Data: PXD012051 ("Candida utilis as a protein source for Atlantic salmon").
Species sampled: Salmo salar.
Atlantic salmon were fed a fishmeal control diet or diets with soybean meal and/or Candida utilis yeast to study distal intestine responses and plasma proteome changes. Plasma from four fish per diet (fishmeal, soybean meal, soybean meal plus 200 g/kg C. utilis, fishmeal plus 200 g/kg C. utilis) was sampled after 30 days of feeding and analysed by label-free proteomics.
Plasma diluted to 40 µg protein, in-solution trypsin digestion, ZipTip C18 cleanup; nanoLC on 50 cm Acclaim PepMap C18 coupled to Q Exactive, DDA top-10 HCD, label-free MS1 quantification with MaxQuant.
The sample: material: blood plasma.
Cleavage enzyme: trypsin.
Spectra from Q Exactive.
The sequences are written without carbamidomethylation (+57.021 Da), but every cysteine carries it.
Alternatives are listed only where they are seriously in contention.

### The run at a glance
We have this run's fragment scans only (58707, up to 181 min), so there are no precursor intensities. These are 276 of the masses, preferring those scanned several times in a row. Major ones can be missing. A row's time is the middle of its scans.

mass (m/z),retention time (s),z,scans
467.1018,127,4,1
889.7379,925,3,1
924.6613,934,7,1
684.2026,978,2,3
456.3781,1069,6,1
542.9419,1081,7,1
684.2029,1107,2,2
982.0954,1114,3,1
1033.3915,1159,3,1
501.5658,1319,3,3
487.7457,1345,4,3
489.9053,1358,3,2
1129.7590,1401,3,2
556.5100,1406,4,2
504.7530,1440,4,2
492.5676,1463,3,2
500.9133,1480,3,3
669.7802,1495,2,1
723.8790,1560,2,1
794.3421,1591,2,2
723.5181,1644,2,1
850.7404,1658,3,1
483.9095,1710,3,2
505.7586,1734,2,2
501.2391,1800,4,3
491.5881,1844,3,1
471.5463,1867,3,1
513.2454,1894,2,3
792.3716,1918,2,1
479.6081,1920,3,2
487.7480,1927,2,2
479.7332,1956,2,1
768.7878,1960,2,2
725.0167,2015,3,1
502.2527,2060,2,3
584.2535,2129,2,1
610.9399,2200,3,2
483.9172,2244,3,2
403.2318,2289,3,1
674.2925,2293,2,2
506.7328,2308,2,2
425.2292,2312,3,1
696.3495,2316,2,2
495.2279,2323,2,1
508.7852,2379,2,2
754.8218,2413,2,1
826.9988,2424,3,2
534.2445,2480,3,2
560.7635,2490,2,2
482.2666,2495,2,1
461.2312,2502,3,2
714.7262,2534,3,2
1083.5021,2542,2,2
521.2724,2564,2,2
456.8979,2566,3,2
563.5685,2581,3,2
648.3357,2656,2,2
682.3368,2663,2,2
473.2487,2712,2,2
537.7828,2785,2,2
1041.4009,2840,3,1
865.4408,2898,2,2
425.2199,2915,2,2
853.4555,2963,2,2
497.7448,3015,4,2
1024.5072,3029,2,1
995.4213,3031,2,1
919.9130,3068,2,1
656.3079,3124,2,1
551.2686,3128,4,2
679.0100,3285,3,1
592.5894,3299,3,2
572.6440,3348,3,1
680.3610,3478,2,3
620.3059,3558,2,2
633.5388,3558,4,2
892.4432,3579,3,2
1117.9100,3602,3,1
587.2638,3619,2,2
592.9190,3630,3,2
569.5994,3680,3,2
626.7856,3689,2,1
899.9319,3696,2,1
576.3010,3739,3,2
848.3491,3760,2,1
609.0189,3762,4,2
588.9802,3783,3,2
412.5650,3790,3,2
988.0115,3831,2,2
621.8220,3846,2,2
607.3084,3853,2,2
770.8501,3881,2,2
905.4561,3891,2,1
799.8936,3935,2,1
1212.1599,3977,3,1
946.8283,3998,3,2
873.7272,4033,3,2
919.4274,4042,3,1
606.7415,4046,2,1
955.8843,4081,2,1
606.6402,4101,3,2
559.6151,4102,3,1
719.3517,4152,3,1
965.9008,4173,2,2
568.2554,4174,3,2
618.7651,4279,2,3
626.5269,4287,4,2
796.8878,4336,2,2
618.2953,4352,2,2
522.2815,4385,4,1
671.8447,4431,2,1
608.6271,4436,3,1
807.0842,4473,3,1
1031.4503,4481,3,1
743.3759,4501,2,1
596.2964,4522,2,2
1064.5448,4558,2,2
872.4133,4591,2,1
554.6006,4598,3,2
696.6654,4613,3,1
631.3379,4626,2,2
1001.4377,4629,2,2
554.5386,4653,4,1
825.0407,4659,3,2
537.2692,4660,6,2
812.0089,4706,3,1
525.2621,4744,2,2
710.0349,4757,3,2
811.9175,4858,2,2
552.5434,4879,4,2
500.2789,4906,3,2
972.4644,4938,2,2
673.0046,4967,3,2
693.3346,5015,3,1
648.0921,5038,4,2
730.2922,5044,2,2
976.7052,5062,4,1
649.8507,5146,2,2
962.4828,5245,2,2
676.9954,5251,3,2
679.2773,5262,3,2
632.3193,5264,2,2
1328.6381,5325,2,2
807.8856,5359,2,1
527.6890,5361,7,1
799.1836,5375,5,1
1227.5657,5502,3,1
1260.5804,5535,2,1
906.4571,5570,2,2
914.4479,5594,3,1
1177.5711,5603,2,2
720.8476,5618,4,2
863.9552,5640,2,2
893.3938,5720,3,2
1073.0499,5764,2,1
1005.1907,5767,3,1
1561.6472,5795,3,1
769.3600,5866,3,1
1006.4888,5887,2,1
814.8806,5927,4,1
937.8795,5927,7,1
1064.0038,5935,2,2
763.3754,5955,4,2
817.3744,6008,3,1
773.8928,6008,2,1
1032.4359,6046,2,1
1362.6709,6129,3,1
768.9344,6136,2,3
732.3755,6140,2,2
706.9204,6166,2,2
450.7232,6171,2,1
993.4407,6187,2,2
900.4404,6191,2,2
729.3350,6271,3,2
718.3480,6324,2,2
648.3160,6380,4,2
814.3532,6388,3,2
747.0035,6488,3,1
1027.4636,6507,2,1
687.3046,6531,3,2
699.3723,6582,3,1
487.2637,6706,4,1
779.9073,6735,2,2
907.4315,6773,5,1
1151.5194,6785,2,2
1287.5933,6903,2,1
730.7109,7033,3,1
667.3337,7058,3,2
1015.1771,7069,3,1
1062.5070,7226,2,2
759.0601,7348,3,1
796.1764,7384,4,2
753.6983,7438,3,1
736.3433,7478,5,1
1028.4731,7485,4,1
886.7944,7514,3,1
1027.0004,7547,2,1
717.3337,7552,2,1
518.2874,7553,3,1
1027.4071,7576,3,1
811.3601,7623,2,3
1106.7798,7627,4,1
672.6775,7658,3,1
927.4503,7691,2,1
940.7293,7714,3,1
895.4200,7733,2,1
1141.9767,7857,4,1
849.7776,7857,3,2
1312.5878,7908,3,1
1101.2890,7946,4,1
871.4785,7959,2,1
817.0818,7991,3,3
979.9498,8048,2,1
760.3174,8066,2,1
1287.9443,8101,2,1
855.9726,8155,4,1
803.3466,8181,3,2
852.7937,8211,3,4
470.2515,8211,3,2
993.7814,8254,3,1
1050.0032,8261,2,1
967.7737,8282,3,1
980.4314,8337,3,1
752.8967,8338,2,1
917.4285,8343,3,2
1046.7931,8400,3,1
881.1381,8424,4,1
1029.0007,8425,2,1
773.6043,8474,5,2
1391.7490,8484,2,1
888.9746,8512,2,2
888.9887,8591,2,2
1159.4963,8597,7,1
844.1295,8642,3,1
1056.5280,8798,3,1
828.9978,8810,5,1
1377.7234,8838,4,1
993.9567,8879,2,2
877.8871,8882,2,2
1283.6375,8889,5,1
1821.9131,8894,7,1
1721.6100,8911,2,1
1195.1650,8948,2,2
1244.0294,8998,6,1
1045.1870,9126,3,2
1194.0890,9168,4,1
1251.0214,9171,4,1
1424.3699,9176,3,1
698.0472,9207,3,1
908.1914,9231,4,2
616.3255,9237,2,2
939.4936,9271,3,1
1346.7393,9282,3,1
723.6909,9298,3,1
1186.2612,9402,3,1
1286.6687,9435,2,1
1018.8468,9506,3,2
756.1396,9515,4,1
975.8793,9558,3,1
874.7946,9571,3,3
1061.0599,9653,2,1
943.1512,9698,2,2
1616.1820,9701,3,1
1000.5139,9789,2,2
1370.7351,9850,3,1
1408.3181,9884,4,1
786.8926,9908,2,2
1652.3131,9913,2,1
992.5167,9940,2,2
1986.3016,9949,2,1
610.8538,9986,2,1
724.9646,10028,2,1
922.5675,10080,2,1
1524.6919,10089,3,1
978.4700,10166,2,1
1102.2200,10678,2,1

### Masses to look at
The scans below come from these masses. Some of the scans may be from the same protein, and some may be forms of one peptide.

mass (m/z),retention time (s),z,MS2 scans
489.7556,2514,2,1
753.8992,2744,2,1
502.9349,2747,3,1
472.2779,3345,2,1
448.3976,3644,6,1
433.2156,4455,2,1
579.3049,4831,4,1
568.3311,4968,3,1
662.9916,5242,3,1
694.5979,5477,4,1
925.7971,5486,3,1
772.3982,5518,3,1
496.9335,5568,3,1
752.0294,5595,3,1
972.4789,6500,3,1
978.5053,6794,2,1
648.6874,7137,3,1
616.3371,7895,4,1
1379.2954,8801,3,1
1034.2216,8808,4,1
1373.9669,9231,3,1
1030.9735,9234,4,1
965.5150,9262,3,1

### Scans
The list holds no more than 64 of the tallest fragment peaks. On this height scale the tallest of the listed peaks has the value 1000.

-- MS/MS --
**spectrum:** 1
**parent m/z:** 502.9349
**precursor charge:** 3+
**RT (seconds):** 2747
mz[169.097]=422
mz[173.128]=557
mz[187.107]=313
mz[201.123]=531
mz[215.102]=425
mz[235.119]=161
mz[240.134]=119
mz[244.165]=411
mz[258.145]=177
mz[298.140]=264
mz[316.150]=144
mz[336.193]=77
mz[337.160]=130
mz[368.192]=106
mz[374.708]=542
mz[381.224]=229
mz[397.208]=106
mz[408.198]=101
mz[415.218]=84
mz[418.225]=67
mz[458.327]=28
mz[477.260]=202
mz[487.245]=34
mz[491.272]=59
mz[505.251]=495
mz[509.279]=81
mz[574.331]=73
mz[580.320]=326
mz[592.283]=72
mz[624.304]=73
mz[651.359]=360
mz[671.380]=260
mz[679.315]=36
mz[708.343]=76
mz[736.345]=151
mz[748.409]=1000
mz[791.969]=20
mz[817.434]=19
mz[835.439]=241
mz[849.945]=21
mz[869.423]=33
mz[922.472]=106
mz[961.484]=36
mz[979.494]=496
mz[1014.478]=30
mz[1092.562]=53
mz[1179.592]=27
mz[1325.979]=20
Top hit: VDLSLGSSPAAQHPK
Match confidence: 99%
Source protein: Complement C3 isoform X1 (LOC106564830, A0A1S3L7F1)
Annotated peaks: 748.409: y7, 173.128: internal LS-CO, 374.708: y7²⁺, 201.123: internal LS, 979.494: y10, 505.251: internal PAAQH, 215.102: b2, 169.097: internal PA, 244.165: y2, 651.359: y6, 580.320: y5, 187.107: a2, 298.140: internal DLS-H2O, 835.439: y8, 381.224: y3, 258.145: internal SLG, 235.119: internal HP, 316.150: internal DLS, 337.160: internal AQH, 240.134: internal PAA, 922.472: y9, 368.192: internal PAAQ, 397.208: b4-H2O, 408.198: internal AAQH, 415.218: b4, 509.279: y4, 418.225: y8²⁺, 491.272: y4-H2O, 961.484: y10-H2O, 817.434: y8-H2O

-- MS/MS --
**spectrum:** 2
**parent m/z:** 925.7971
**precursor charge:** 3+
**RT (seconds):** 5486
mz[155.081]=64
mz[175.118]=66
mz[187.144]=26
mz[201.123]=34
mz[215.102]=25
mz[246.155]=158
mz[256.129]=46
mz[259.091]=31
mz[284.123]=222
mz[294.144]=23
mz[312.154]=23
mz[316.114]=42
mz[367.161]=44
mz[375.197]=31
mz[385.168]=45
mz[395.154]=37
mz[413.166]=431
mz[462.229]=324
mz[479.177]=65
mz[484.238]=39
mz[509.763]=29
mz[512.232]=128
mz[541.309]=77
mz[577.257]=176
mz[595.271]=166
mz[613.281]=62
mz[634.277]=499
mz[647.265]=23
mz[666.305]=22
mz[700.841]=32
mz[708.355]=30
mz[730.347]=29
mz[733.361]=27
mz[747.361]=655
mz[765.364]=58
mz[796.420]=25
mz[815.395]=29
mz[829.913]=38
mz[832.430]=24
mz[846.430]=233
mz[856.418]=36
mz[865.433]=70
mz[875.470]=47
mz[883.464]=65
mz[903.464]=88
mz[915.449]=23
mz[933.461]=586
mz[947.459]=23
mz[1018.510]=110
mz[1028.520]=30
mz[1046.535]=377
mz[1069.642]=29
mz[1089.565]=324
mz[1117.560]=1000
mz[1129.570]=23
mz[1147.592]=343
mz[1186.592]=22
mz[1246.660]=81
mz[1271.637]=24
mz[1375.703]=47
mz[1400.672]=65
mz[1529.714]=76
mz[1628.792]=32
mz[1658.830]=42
Top hit: VDAVRPSASYAPGEEVTLSVIGDSEAR
Match confidence: 99%
Source protein: Complement C3 isoform X1 (LOC106564830, A0A1S3L7F1)
Annotated peaks: 1117.560: b11, 747.361: y7, 933.461: y9, 634.277: y6, 413.166: internal PGEE, 1147.592: y11, 462.229: y4, 1089.565: a11, 846.430: y8, 284.123: internal PGE, 577.257: y5, 246.155: y2, 512.232: internal PGEEV, 1246.660: y12, 541.309: b5, 1529.714: b15, 175.118: y1, 1400.672: b14, 883.464: b9, 155.081: internal PG, 613.281: internal PGEEVT, 765.364: b15²⁺, 1375.703: y13, 256.129: internal PSA, 1658.830: y16, 316.114: internal GEE, 829.913: y16²⁺, 856.418: b17-H2O²⁺, 201.123: internal VT, 1628.792: b16, 700.841: b14²⁺, 259.091: internal EE, 375.197: y3, 1028.520: b10-H2O, 215.102: b2, 1271.637: b13, 915.449: y9-H2O

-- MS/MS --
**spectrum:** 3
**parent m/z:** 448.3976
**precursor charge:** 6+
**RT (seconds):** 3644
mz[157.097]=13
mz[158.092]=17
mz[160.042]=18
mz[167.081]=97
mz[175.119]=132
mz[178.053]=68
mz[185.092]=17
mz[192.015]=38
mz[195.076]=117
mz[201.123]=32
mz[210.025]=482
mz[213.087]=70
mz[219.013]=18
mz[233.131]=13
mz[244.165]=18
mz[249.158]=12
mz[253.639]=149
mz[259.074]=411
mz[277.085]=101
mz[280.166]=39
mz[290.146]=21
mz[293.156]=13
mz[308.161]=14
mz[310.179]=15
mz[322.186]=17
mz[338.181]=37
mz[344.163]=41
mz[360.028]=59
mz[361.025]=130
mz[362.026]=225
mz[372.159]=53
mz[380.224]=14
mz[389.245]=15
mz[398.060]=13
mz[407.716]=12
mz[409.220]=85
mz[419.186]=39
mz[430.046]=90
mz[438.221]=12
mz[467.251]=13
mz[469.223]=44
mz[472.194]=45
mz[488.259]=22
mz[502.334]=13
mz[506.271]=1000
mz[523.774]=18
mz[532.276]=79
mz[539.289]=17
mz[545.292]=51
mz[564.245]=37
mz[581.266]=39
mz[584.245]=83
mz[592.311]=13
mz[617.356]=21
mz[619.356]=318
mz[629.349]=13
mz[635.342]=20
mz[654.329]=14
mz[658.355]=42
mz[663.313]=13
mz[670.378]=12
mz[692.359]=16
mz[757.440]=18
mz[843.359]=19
Top hit: SKDNSQNYIHISIHSAEVKIEDR selected as M+2
Match confidence: 85%
Source protein: Complement C3 isoform X1 (LOC106564830, A0A1S3L7F1)
Annotated peaks: 175.119: y1, 532.276: y4, 545.292: y14³⁺, 419.186: y3, 290.146: y2, 523.774: y9²⁺, 158.092: y1-NH3, 692.359: y12²⁺, 380.224: y6²⁺, 592.311: y10²⁺

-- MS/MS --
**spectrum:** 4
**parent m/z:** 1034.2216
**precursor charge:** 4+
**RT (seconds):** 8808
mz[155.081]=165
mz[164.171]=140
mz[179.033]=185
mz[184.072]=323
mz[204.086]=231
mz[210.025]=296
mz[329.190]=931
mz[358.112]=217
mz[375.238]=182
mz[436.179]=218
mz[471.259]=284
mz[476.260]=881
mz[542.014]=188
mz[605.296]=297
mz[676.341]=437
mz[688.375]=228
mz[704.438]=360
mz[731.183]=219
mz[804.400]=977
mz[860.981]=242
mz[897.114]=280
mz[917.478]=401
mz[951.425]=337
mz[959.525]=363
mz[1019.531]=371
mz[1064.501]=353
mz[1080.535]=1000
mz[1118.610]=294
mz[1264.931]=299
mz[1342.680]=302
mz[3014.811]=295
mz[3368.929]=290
Top hit: YQALM[Oxidation]DVNILEGPDFFDEDYTGNQYVYLQAEFPGR
Match confidence: 90%
Source protein: Complement C3 isoform X1 (LOC106564830, A0A1S3L7F1)
Annotated peaks: 1080.535: y9, 804.400: y7, 329.190: y3, 476.260: b4, 676.341: y6, 917.478: y8, 1064.501: b9, 951.425: b8, 1342.680: y11, 605.296: y5, 436.179: internal YTGN, 155.081: internal GP

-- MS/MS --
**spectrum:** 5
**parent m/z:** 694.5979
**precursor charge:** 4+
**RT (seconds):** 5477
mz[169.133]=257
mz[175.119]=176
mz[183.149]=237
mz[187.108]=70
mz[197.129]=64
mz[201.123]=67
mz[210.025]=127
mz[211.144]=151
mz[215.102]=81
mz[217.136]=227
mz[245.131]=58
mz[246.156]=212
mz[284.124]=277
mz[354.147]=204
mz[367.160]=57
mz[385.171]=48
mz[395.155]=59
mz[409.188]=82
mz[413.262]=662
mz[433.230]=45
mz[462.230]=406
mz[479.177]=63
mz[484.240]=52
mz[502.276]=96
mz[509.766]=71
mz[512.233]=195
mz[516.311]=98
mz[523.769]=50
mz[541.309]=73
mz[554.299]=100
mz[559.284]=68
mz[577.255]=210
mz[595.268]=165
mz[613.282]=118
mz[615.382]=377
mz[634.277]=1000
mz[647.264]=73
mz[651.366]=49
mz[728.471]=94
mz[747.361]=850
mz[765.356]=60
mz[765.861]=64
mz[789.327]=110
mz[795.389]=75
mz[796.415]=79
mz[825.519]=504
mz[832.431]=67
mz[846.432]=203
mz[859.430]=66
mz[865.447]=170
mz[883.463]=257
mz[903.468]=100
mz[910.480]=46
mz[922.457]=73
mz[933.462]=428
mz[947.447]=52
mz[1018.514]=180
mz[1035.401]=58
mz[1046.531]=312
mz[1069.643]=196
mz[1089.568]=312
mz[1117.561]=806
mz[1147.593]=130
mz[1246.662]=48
Same neutral mass as scan 2, in a different charge state and at about the same time. Shared peaks include scan 2's y4, y5, y6, y7, y8, y9, y11 and y12.
Top hit: VDAVRPSASYAPGEEVTLSVIGDSEAR
Match confidence: 99%
Source protein: Complement C3 isoform X1 (LOC106564830, A0A1S3L7F1)
Annotated peaks: 634.277: y6, 747.361: y7, 1117.561: b11, 933.462: y9, 462.230: y4, 1046.531: b10, 1089.568: a11, 284.124: internal PGE, 883.463: b9, 246.156: y2, 577.255: y5, 846.432: y8, 512.233: internal PGEEV, 175.119: y1, 1147.593: y11, 613.282: internal PGEEVT, 215.102: b2, 541.309: b5, 187.108: a2, 559.284: b11²⁺, 201.123: internal VT, 523.769: b10²⁺, 1246.662: y12, 433.230: b9-H2O²⁺

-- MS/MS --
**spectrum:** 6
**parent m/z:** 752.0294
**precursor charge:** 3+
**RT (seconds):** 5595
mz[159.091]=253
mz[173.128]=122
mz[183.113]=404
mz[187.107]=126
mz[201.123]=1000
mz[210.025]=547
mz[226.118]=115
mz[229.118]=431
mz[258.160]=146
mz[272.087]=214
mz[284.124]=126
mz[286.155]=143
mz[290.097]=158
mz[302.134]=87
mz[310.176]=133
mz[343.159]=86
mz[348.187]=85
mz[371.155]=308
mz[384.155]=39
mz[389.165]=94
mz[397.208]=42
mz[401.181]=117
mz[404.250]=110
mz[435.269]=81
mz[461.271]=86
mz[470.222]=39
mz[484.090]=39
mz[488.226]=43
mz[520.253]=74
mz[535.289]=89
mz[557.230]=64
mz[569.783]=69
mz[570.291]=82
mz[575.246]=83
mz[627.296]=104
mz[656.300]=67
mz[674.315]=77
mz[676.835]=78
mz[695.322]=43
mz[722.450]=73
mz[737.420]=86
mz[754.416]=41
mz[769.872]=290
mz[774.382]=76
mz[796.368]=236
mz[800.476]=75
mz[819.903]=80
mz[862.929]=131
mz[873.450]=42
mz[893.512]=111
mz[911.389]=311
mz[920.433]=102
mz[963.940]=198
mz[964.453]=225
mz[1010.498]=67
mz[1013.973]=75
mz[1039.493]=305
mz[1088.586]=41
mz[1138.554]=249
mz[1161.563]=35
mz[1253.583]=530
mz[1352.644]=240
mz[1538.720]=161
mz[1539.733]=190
Top hit: EVVSDSVWVDVKDTCMGSLK
Match confidence: 99%
Source protein: Complement C3 isoform X1 (LOC106564830, A0A1S3L7F1)
Annotated peaks: 201.123: a2, 1253.583: y11, 229.118: b2, 911.389: y8, 1039.493: y9, 769.872: y13²⁺, 159.091: imm(W), 1138.554: y10, 1352.644: y12, 796.368: y7, 272.087: internal SDS-H2O, 963.940: y17²⁺, 1539.733: y13+i, 1538.720: y13, 290.097: internal SDS, 258.160: internal VW-CO, 286.155: internal VW, 310.176: b3-H2O, 862.929: y15²⁺, 187.107: internal VS, 284.124: internal VSD-H2O, 401.181: internal WVD, 404.250: y4, 627.296: y11²⁺, 920.433: y16²⁺, 389.165: internal VSDS, 535.289: y5, 302.134: internal VSD, 676.835: y12²⁺, 520.253: y9²⁺, 569.783: y10²⁺, 695.322: y6, 397.208: b4-H2O

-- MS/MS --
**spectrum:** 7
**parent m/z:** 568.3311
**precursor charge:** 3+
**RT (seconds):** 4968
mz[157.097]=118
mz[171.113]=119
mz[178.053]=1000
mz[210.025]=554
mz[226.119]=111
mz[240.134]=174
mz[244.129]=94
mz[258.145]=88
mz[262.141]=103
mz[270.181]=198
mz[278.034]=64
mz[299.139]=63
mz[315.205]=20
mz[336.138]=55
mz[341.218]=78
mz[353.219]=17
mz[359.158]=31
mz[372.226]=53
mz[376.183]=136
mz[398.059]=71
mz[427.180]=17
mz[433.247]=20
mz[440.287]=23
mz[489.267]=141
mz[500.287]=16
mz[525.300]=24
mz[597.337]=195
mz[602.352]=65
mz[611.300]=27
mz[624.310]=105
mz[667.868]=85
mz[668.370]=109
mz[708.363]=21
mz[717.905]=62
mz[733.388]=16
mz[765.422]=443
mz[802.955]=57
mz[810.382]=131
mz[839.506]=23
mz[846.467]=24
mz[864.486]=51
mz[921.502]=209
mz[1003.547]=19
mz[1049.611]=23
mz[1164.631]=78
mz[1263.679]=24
Top hit: VGLVAVDKGVYILNDK
Match confidence: 99%
Source protein: Complement C3 isoform X1 (LOC106564830, A0A1S3L7F1)
Annotated peaks: 765.422: y6, 921.502: y8, 270.181: b3, 489.267: y4, 376.183: y3, 157.097: b2, 668.370: y12²⁺+i, 262.141: y2, 244.129: y2-H2O, 667.868: y12²⁺, 1164.631: y10, 341.218: internal ILN, 602.352: y5, 864.486: y7, 359.158: y3-NH3, 525.300: y9²⁺, 846.467: y7-H2O, 1263.679: y11, 839.506: b9, 1049.611: y9, 440.287: b5, 433.247: internal GVYI

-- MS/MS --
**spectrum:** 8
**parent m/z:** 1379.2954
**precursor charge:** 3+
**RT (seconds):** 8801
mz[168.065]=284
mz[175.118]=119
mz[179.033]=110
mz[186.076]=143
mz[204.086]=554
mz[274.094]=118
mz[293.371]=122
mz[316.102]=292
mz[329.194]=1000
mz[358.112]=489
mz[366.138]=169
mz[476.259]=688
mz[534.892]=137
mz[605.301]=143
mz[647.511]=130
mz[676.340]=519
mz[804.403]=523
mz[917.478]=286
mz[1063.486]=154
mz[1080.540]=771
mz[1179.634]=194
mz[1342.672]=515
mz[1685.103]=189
Top hit: YQALM[Oxidation]DVNILEGPDFFDEDYTGNQYVYLQAEFPGR selected as M+2
Match confidence: 50%
Could also be: YQALM[Oxidation]DVN[Deamidated]ILEGPDFFDEDYTGNQYVYLQAEFPGR selected as M+1 [15%]; YQALM[Oxidation]DVNILEGPDFFDEDYTGN[Deamidated]QYVYLQAEFPGR selected as M+1 [15%]
Deamidation and a 13C precursor both add about 1 Da.
Source protein: Complement C3 isoform X1 (LOC106564830, A0A1S3L7F1), if the peptide is right
Annotated peaks (best match): 329.194: y3, 1080.540: y9, 476.259: b4, 804.403: y7, 676.340: y6, 1342.672: y11, 917.478: y8, 1179.634: y10, 605.301: y5, 175.118: y1

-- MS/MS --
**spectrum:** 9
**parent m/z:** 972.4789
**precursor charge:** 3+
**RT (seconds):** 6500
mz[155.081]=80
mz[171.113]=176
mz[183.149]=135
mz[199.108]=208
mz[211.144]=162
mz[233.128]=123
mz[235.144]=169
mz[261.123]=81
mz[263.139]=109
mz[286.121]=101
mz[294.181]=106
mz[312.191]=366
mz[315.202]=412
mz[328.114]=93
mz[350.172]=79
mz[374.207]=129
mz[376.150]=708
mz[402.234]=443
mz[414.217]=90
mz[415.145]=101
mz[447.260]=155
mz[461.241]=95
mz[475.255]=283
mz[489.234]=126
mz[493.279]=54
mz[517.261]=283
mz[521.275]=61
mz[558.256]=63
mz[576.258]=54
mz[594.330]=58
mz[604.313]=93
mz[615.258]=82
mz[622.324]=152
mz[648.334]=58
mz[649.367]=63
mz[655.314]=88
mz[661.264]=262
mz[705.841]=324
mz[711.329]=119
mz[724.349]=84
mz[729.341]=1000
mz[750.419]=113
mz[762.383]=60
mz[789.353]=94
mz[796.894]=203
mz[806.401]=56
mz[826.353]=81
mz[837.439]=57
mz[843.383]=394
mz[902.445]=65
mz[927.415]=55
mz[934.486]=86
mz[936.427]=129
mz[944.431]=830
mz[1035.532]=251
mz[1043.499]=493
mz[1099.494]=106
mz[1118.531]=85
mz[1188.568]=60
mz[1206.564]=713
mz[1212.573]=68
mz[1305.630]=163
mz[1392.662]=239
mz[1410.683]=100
Top hit: TPLYFKPGMPYDISVYVTNPDDSPAK
Match confidence: 99%
Source protein: Complement C3 isoform X1 (LOC106564830, A0A1S3L7F1)
Annotated peaks: 729.341: y7, 944.431: y9, 1206.564: y11, 376.150: internal PYD, 1043.499: y10, 402.234: y4, 315.202: y3, 843.383: y8, 312.191: b3, 705.841: b12²⁺, 517.261: y5, 475.255: b4, 661.264: internal PGMPYD, 1035.532: b9, 1392.662: y13, 199.108: b2, 796.894: b14-H2O²⁺, 171.113: a2, 235.144: internal VY-CO, 1305.630: y12, 211.144: internal PL, 447.260: a4, 622.324: b5, 183.149: internal PL-CO, 374.207: internal PLY, 489.234: internal PYDI, 233.128: internal PY-CO, 711.329: y7-H2O, 750.419: b6, 263.139: internal VY, 294.181: b3-H2O, 286.121: internal PGM, 415.145: internal PDDS, 1410.683: b12, 604.313: b5-H2O, 328.114: internal PDD, 414.217: internal KPGM, 615.258: y6-NH3, 826.353: y8-NH3, 261.123: internal PY, 155.081: internal PG, 350.172: internal SVY, 1212.573: y22-NH3²⁺, 649.367: internal PLYFK, 521.275: internal PLYF, 762.383: b13²⁺, 594.330: a5, 648.334: b11²⁺

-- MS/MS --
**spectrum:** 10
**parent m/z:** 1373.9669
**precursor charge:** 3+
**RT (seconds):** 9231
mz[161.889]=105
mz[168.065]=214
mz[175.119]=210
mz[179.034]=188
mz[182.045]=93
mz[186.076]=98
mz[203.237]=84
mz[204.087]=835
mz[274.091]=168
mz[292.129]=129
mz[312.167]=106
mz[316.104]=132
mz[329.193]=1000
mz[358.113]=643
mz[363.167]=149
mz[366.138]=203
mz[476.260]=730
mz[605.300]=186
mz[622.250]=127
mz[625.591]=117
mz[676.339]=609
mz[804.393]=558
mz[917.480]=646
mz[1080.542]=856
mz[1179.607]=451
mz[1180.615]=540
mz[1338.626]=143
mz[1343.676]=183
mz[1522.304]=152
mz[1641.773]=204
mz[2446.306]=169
Top hit: YQALMDVNILEGPDFFDEDYTGNQYVYLQAEFPGR selected as M+2
Match confidence: 85%
Could also be: YQALMDVN[Deamidated]ILEGPDFFDEDYTGNQYVYLQAEFPGR selected as M+1 [5%]
Deamidation and a 13C precursor both add about 1 Da.
Source protein: Complement C3 isoform X1 (LOC106564830, A0A1S3L7F1)
Annotated peaks (best match): 329.193: y3, 1080.542: y9, 476.260: y4, 917.480: y8, 676.339: y6, 804.393: y7, 1180.615: y10+i, 1179.607: y10, 175.119: y1, 1641.773: y14, 605.300: y5, 363.167: b3, 292.129: b2, 622.250: internal PDFFD, 312.167: y3-NH3

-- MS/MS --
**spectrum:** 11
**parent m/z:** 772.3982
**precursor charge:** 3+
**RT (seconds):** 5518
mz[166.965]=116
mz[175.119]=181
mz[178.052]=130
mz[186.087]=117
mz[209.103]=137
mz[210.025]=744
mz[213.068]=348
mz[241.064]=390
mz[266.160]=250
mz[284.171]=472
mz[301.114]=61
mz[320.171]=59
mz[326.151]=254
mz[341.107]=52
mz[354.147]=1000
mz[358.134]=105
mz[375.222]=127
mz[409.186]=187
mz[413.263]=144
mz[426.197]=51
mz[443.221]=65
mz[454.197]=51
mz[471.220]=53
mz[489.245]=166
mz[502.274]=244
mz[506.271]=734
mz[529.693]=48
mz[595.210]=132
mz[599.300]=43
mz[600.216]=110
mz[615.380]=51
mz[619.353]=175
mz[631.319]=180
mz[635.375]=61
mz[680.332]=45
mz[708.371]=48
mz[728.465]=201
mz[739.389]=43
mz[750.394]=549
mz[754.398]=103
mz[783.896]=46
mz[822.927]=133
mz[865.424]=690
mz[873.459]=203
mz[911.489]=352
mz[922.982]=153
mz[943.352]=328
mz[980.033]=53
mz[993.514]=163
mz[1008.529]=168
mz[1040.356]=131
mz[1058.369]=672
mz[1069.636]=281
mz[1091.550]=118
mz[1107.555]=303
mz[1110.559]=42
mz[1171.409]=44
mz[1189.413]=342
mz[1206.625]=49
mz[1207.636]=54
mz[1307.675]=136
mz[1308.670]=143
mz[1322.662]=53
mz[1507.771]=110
Top hit: N[Deamidated]GQGLVTHSLTVNKDMIPSFR
Match confidence: 85%
Could also be: NGQ[Deamidated]GLVTHSLTVNKDMIPSFR [5%]
Same sequence; the site is what is uncertain.
Source protein: Complement C3 isoform X1 (LOC106564830, A0A1S3L7F1)
Annotated peaks (best match): 506.271: y4, 865.424: y7, 750.394: y6, 1107.555: y9, 873.459: y15²⁺, 175.119: y1, 619.353: y5, 489.245: y4-NH3, 993.514: y8, 922.982: y16²⁺, 1308.670: y11+i, 1307.675: y11, 822.927: y14²⁺, 1091.550: b11-H2O, 1507.771: y13, 358.134: b4, 754.398: y13²⁺, 443.221: a5, 301.114: b3, 1207.636: y10+i, 471.220: b5, 1322.662: b13, 341.107: b4-NH3, 454.197: b5-NH3, 1206.625: y10

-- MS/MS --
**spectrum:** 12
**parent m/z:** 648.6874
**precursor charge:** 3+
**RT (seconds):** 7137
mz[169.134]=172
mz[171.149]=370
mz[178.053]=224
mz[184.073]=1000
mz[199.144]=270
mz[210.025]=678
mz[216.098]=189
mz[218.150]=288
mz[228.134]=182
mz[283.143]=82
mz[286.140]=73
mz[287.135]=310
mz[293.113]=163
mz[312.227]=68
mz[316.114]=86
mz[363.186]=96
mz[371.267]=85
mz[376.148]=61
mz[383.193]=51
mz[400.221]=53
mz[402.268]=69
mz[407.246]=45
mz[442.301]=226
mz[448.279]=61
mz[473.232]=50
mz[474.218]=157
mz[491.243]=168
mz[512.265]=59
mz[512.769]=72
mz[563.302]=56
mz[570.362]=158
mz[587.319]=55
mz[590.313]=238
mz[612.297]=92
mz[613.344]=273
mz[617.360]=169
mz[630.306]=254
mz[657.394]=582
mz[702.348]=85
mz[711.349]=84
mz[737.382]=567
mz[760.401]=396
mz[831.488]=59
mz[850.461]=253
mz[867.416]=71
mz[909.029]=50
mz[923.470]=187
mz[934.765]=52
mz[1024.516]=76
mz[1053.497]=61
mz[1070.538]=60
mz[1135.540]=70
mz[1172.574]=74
Top hit: VVLVSFQTGYIFVQTDK
Match confidence: 99%
Source protein: Complement C3 isoform X1 (LOC106564830, A0A1S3L7F1)
Annotated peaks: 737.382: y6, 171.149: a2, 287.135: internal QTG, 199.144: b2, 850.461: y7, 590.313: y5, 491.243: y4, 474.218: y4-NH3, 363.186: y3, 312.227: b3, 1070.538: y9, 473.232: y4-H2O

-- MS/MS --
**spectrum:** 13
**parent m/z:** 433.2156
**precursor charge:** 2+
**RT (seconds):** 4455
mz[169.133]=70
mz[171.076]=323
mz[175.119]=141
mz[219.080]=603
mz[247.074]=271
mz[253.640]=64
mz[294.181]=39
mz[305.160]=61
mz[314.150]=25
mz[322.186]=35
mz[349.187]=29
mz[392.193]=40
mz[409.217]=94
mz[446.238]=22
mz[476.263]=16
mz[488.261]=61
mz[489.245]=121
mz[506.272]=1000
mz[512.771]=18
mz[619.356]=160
Top hit: DMIPSFR
Match confidence: 50%
Could also be: DMLPSFR [50%]
I/L variants: identical fragment masses.
Source protein: Complement C3 isoform X1 (LOC106564830, A0A1S3L7F1)
Annotated peaks (best match): 506.272: y4, 219.080: a2, 247.074: b2, 619.356: y5, 175.119: y1, 489.245: y4-NH3, 409.217: y3, 253.640: y4²⁺, 488.261: y4-H2O, 305.160: y2-NH3, 392.193: y3-NH3, 322.186: y2

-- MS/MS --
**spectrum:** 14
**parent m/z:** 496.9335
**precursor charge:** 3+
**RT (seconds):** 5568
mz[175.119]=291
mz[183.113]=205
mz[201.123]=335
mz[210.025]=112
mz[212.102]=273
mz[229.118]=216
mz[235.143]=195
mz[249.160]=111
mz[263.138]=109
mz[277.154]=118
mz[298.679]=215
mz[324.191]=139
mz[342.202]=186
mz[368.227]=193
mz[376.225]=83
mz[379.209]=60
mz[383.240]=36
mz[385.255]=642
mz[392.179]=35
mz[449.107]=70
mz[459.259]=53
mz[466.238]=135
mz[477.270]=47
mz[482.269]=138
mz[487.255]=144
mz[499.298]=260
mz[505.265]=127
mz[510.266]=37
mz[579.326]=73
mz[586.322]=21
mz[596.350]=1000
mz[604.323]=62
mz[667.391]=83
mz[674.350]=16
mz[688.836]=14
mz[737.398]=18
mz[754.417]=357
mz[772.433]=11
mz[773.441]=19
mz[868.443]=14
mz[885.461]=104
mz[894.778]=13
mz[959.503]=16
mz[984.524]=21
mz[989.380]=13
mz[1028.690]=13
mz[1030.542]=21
Top hit: EVLYVMSAPNPLR
Match confidence: 99%
Source protein: Complement C3 isoform X1 (LOC106564830, A0A1S3L7F1)
Annotated peaks: 596.350: y5, 385.255: y3, 754.417: y7, 201.123: a2, 175.119: y1, 212.102: internal PN, 499.298: y4, 229.118: b2, 298.679: y5²⁺, 235.143: internal YV-CO, 368.227: y3-NH3, 342.202: b3, 487.255: b4-H2O, 324.191: b3-H2O, 482.269: y4-NH3, 505.265: b4, 277.154: internal LY, 249.160: internal LY-CO, 263.138: internal YV, 885.461: y8, 667.391: y6, 376.225: internal VLY, 579.326: y5-NH3, 477.270: a4, 586.322: b5-H2O, 984.524: y9, 737.398: y7-NH3

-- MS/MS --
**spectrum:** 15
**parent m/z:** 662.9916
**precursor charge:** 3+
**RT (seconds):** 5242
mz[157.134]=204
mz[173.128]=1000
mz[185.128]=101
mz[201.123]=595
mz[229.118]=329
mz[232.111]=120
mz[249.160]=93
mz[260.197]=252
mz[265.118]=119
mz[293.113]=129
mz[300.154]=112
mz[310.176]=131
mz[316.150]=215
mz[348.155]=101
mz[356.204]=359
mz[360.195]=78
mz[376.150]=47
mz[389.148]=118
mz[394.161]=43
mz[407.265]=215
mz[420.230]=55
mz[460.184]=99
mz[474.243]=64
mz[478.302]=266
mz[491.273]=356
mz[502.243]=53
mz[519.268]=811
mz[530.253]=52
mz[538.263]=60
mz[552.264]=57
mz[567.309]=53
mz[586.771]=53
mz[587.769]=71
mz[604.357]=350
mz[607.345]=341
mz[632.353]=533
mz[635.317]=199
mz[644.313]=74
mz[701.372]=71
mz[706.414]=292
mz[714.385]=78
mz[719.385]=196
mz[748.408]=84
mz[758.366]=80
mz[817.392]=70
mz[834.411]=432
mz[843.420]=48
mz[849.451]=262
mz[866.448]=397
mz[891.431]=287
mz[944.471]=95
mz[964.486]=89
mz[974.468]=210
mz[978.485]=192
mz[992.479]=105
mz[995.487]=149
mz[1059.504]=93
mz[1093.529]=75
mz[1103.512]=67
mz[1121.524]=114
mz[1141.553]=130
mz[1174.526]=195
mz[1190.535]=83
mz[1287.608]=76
Top hit: RAQYISDGTECVEAFLK
Match confidence: 99%
Source protein: Complement C3 isoform X1 (LOC106564830, A0A1S3L7F1)
Annotated peaks: 173.128: internal IS-CO, 519.268: b4, 201.123: internal IS, 632.353: b5, 834.411: b7, 866.448: y7, 356.204: b3, 491.273: a4, 604.357: a5, 607.345: y5, 229.118: internal VE, 706.414: y6, 891.431: b8, 478.302: y4, 260.197: y2, 316.150: internal ISD, 407.265: y3, 974.468: b9-H2O, 719.385: b6, 995.487: y8, 389.148: internal ECV, 1121.524: b10, 300.154: internal VEA, 992.479: b9, 348.155: internal EAF, 460.184: internal CVEA, 964.486: a9, 360.195: b6²⁺, 1093.529: a10, 701.372: b6-H2O, 817.392: b7-NH3, 1103.512: b10-H2O, 552.264: b10-H2O²⁺, 502.243: b4-NH3

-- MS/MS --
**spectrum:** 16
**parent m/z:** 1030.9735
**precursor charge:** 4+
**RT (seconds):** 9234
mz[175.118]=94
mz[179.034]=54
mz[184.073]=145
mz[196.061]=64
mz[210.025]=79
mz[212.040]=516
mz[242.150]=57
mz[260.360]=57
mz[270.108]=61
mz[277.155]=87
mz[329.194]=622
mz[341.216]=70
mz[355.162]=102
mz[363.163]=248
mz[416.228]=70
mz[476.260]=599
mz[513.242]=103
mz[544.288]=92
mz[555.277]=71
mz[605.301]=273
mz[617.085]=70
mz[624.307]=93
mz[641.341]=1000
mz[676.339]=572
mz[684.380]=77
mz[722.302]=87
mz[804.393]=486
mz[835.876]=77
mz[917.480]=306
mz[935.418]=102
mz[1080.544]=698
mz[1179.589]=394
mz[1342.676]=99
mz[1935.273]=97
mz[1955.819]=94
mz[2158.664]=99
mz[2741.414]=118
Top hit: YQALMDVNILEGPDFFDEDYTGN[Deamidated]QYVYLQAEFPGR selected as M+2
Match confidence: 40%
Could also be: YQALMDVNILEGPDFFDEDYTGNQYVYLQAEFPGR selected as M+3 [25%]; YQALMDVNILEGPDFFDEDYTGNQ[Deamidated]YVYLQAEFPGR selected as M+2 [10%]; YQALMDVN[Deamidated]ILEGPDFFDEDYTGNQYVYLQAEFPGR selected as M+2 [10%]
Deamidation and a 13C precursor both add about 1 Da.
Source protein: Complement C3 isoform X1 (LOC106564830, A0A1S3L7F1)
Annotated peaks (best match): 1080.544: y9, 329.194: y3, 476.260: y4, 676.339: y6, 804.393: y7, 917.480: y8, 605.301: y5, 363.163: b3, 935.418: b8, 1342.676: y11, 175.118: y1, 277.155: internal YL, 341.216: internal NIL, 270.108: internal GPD, 242.150: internal LQ

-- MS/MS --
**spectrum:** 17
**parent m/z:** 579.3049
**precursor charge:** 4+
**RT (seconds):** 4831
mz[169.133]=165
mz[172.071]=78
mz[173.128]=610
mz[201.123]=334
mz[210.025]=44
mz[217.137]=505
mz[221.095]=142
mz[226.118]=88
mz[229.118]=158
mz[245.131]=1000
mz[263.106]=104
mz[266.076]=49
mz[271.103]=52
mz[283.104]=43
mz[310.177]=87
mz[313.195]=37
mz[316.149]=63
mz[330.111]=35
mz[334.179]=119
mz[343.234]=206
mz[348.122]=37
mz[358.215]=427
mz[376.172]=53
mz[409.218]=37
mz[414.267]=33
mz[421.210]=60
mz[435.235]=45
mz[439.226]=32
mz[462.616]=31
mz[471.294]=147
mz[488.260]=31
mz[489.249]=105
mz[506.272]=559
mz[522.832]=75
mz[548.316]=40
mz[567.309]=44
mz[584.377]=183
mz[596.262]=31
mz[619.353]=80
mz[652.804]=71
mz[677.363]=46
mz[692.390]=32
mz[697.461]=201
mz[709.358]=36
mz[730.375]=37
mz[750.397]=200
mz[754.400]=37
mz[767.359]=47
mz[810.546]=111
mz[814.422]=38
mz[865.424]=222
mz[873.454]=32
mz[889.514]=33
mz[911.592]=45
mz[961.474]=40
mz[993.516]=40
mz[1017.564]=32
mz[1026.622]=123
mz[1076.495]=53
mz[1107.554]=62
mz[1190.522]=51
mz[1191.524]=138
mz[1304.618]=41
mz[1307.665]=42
Against scan 11, the neutral mass is about 0.98 Da lighter. Shared peaks include scan 11's y5, y6, y7, y8, y9, y11, y13²⁺ and y15²⁺.
Top hit: NGQGLVTHSLTVNKDMIPSFR
Match confidence: 99%
Source protein: Complement C3 isoform X1 (LOC106564830, A0A1S3L7F1)
Annotated peaks: 506.272: y4, 865.424: y7, 750.397: y6, 489.249: y4-NH3, 310.177: y5²⁺, 619.353: y5, 172.071: b2, 1107.554: y9, 283.104: b3-NH3, 1307.665: y11, 993.516: y8, 814.422: y14-NH3²⁺, 754.400: y13²⁺, 409.218: y3, 439.226: internal THSL, 873.454: y15²⁺, 488.260: y4-H2O
Looks chimeric with: SIDLLDDTEYKEYK (3+), giving 201.123: b2, 316.149: b3, 567.309: y4, 730.375: y5, 1190.522: y9

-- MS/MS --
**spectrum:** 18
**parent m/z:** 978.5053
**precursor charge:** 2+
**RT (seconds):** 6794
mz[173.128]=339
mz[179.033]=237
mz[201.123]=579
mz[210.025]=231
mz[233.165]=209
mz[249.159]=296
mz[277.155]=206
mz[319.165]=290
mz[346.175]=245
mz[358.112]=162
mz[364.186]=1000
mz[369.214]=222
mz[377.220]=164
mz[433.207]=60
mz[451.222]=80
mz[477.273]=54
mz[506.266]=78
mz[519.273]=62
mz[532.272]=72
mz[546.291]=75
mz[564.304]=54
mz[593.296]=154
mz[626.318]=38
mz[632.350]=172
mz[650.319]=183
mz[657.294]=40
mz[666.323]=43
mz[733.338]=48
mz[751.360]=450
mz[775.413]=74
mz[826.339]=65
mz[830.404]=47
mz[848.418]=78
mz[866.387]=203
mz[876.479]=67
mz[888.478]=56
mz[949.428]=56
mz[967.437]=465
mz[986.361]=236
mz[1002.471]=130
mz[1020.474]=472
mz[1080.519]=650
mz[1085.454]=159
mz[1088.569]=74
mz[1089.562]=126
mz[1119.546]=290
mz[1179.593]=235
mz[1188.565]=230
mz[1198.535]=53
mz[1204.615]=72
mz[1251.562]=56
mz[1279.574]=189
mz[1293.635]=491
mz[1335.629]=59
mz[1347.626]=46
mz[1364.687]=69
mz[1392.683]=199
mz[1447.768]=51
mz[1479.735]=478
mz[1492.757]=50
Top hit: SLYISVNVLTDTGSEMVK
Match confidence: 99%
Source protein: Complement C3 isoform X1 (LOC106564830, A0A1S3L7F1)
Annotated peaks: 364.186: b3, 1080.519: y10, 201.123: b2, 1293.635: y12, 1479.735: y14, 967.437: y9, 751.360: y7, 173.128: a2, 249.159: internal LY-CO, 346.175: b3-H2O, 1179.593: y11, 277.155: internal LY, 866.387: y8, 1392.683: y13, 650.319: y6, 377.220: y3, 593.296: y5, 506.266: y4, 546.291: b5-H2O, 876.479: b8, 949.428: y9-H2O, 564.304: b5, 477.273: b4

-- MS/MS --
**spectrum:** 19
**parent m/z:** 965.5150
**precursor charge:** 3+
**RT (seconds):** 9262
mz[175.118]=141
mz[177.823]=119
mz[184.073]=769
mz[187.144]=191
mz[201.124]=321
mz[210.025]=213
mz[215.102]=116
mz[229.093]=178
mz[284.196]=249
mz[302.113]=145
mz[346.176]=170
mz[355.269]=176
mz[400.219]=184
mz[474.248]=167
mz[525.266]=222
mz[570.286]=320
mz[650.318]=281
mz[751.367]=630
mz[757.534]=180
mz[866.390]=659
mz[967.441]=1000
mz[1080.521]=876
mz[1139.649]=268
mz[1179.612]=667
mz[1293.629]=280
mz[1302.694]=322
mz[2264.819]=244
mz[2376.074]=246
Against scan 18, this peptide measures about 938.53 Da heavier. Recurring here: scan 18's y6, y7, y8, y9, y10, y11 and y12. Shifted by that mass: scan 18's b2 to 1139.649 (b10 here), b3 to 1302.694 (b11 here).
Top hit: DINNLLQKSLYISVNVLTDTGSEMVK
Match confidence: 90%
Source protein: Complement C3 isoform X1 (LOC106564830, A0A1S3L7F1)
Annotated peaks: 967.441: y9, 1080.521: y10, 1179.612: y11, 866.390: y8, 751.367: y7, 1302.694: b11, 201.124: a2, 570.286: b5, 650.318: y6, 1293.629: y12, 1139.649: b10, 400.219: internal SVNV, 229.093: internal NN

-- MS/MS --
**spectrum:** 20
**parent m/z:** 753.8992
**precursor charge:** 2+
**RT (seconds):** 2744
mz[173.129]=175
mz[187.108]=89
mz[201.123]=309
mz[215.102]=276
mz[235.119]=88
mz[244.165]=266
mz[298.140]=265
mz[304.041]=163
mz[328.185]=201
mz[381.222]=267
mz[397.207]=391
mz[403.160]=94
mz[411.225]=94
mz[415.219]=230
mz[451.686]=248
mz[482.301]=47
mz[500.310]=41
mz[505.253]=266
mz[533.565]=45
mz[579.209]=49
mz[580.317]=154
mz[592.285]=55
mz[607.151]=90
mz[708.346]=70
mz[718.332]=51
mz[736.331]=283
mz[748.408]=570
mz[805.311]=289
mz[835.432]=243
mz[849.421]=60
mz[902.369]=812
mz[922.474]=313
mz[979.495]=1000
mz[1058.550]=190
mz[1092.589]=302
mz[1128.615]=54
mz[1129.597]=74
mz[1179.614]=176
Same neutral mass as scan 1, in a different charge state and at about the same time. The peaks in common include that scan's b4, y2, y3, y5, y7, y8, y9 and y10.
Top hit: VDLSLGSSPAAQHPK
Match confidence: 99%
Source protein: Complement C3 isoform X1 (LOC106564830, A0A1S3L7F1)
Annotated peaks: 979.495: y10, 748.408: y7, 397.207: b4-H2O, 922.474: y9, 201.123: internal LS, 1092.589: y11, 215.102: b2, 381.222: y3, 244.165: y2, 505.253: internal PAAQH, 835.432: y8, 415.219: b4, 328.185: b3, 1179.614: y12, 173.129: internal LS-CO, 580.317: y5, 187.108: a2, 235.119: internal HP

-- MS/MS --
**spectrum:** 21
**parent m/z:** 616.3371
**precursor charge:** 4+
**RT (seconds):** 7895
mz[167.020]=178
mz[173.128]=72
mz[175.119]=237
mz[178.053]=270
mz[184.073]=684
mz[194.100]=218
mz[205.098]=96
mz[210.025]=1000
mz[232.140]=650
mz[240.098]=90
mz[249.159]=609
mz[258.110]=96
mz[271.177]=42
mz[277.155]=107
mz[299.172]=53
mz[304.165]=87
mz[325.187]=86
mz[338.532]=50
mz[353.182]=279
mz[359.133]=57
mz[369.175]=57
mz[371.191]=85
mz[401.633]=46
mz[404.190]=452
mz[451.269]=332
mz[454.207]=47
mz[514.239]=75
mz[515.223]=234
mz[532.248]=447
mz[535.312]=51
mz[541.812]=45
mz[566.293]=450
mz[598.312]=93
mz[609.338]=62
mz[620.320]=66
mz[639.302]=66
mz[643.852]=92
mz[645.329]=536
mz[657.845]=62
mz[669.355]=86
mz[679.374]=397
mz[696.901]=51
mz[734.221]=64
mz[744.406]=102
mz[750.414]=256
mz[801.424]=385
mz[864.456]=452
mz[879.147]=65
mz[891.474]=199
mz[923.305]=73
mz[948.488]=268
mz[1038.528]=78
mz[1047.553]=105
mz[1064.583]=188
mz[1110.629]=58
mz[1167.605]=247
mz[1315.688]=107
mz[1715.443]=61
Top hit: YLFGKPVTGFGFVVFGVIQGDGR selected as M+2
Match confidence: 99%
Source protein: Complement C3 isoform X1 (LOC106564830, A0A1S3L7F1)
Annotated peaks: 232.140: y2, 249.159: a2, 645.329: y6, 404.190: y4, 532.248: y5, 801.424: y8, 948.488: y9, 1167.605: b11, 175.119: y1, 515.223: y5-NH3, 277.155: b2, 1047.553: y10, 744.406: y7, 205.098: internal FG, 258.110: y5-NH3²⁺, 304.165: internal GFV, 514.239: y5-H2O, 609.338: b5, 657.845: b12²⁺, 299.172: internal IQG

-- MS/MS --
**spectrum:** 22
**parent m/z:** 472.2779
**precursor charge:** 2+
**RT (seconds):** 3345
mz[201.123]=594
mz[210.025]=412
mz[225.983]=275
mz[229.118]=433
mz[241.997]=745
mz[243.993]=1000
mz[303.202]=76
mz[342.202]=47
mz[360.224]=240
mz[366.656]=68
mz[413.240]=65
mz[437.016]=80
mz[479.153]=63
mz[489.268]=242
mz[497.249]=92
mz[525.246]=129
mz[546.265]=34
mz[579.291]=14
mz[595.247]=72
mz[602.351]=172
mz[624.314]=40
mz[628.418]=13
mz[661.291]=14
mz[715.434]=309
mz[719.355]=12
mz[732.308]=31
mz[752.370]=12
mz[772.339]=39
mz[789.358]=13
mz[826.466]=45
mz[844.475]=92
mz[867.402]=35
Top hit: VELIEGVGK
Match confidence: 99%
Source protein: Complement C3 isoform X1 (LOC106564830, A0A1S3L7F1)
Annotated peaks: 201.123: a2, 229.118: b2, 715.434: y7, 489.268: y5, 360.224: y4, 602.351: y6, 844.475: y8, 303.202: y3, 413.240: internal LIEG, 342.202: b3, 826.466: y8-H2O

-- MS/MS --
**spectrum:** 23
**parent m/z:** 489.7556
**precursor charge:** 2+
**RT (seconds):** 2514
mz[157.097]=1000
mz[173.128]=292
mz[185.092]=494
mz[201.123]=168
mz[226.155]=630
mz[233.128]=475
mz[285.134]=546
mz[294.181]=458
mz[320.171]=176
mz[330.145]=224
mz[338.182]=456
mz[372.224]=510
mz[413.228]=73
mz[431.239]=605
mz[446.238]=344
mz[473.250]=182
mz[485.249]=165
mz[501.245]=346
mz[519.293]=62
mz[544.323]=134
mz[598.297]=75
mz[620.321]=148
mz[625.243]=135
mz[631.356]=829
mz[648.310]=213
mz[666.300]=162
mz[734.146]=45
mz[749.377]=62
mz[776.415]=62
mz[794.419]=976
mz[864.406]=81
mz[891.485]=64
Top hit: SPYSIHFK
Match confidence: 99%
Source protein: Complement C3 isoform X1 (LOC106564830, A0A1S3L7F1)
Annotated peaks: 157.097: a2, 794.419: y6, 631.356: y5, 431.239: y3, 285.134: internal HF, 185.092: b2, 294.181: y2, 338.182: internal SIH, 501.245: internal YSIH, 446.238: y7²⁺, 173.128: internal SI-CO, 330.145: b3-H2O, 320.171: internal SIH-H2O, 201.123: internal SI, 485.249: internal SIHF, 544.323: y4, 598.297: internal PYSIH, 413.228: y3-H2O, 776.415: y6-H2O

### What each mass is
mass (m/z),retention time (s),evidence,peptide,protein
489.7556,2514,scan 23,SPYSIHFK,Complement C3 isoform X1 (A0A1S3L7F1)
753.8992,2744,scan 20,VDLSLGSSPAAQHPK,Complement C3 isoform X1 (A0A1S3L7F1)
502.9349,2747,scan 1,VDLSLGSSPAAQHPK,Complement C3 isoform X1 (A0A1S3L7F1)
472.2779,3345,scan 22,VELIEGVGK,Complement C3 isoform X1 (A0A1S3L7F1)
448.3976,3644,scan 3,SKDNSQNYIHISIHSAEVKIEDR selected as M+2,Complement C3 isoform X1 (A0A1S3L7F1)
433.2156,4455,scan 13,DMIPSFR (I or L uncertain),Complement C3 isoform X1 (A0A1S3L7F1)
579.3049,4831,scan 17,NGQGLVTHSLTVNKDMIPSFR,Complement C3 isoform X1 (A0A1S3L7F1)
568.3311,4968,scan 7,VGLVAVDKGVYILNDK,Complement C3 isoform X1 (A0A1S3L7F1)
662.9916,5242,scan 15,RAQYISDGTECVEAFLK,Complement C3 isoform X1 (A0A1S3L7F1)
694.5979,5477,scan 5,VDAVRPSASYAPGEEVTLSVIGDSEAR,Complement C3 isoform X1 (A0A1S3L7F1)
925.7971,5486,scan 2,VDAVRPSASYAPGEEVTLSVIGDSEAR,Complement C3 isoform X1 (A0A1S3L7F1)
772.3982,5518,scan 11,N[Deamidated]GQGLVTHSLTVNKDMIPSFR (site uncertain),Complement C3 isoform X1 (A0A1S3L7F1)
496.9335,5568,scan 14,EVLYVMSAPNPLR,Complement C3 isoform X1 (A0A1S3L7F1)
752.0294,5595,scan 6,EVVSDSVWVDVKDTCMGSLK,Complement C3 isoform X1 (A0A1S3L7F1)
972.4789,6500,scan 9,TPLYFKPGMPYDISVYVTNPDDSPAK,Complement C3 isoform X1 (A0A1S3L7F1)
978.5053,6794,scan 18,SLYISVNVLTDTGSEMVK,Complement C3 isoform X1 (A0A1S3L7F1)
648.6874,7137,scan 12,VVLVSFQTGYIFVQTDK,Complement C3 isoform X1 (A0A1S3L7F1)
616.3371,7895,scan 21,YLFGKPVTGFGFVVFGVIQGDGR selected as M+2,Complement C3 isoform X1 (A0A1S3L7F1)
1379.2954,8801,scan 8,YQALM[Oxidation]DVNILEGPDFFDEDYTGNQYVYLQAEFPGR selected as M+2 (only a guess),"Complement C3 isoform X1 (A0A1S3L7F1), if the peptide is right"
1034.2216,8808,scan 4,YQALM[Oxidation]DVNILEGPDFFDEDYTGNQYVYLQAEFPGR,Complement C3 isoform X1 (A0A1S3L7F1)
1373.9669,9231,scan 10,YQALMDVNILEGPDFFDEDYTGNQYVYLQAEFPGR selected as M+2,Complement C3 isoform X1 (A0A1S3L7F1)
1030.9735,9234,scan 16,YQALMDVNILEGPDFFDEDYTGN[Deamidated]QYVYLQAEFPGR selected as M+2 (uncertain),Complement C3 isoform X1 (A0A1S3L7F1)
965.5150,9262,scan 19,DINNLLQKSLYISVNVLTDTGSEMVK,Complement C3 isoform X1 (A0A1S3L7F1)

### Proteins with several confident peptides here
- Scans 1, 2, 3, 4, 5, 6, 7, 9, 10, 11, 12, 13, 14, 15, 16, 17, 18, 19, 20, 21, 22 and 23: 17 peptides of Complement C3 isoform X1 (LOC106564830, A0A1S3L7F1). These scans cover residues 23-35, 83-117, 122-138, 258-280, 290-298, 312-337, 348-355, 357-382, 446-468, 471-485, 508-528, 539-601 and 702-718 of its 1652 residues. Scan 8 may belong here too.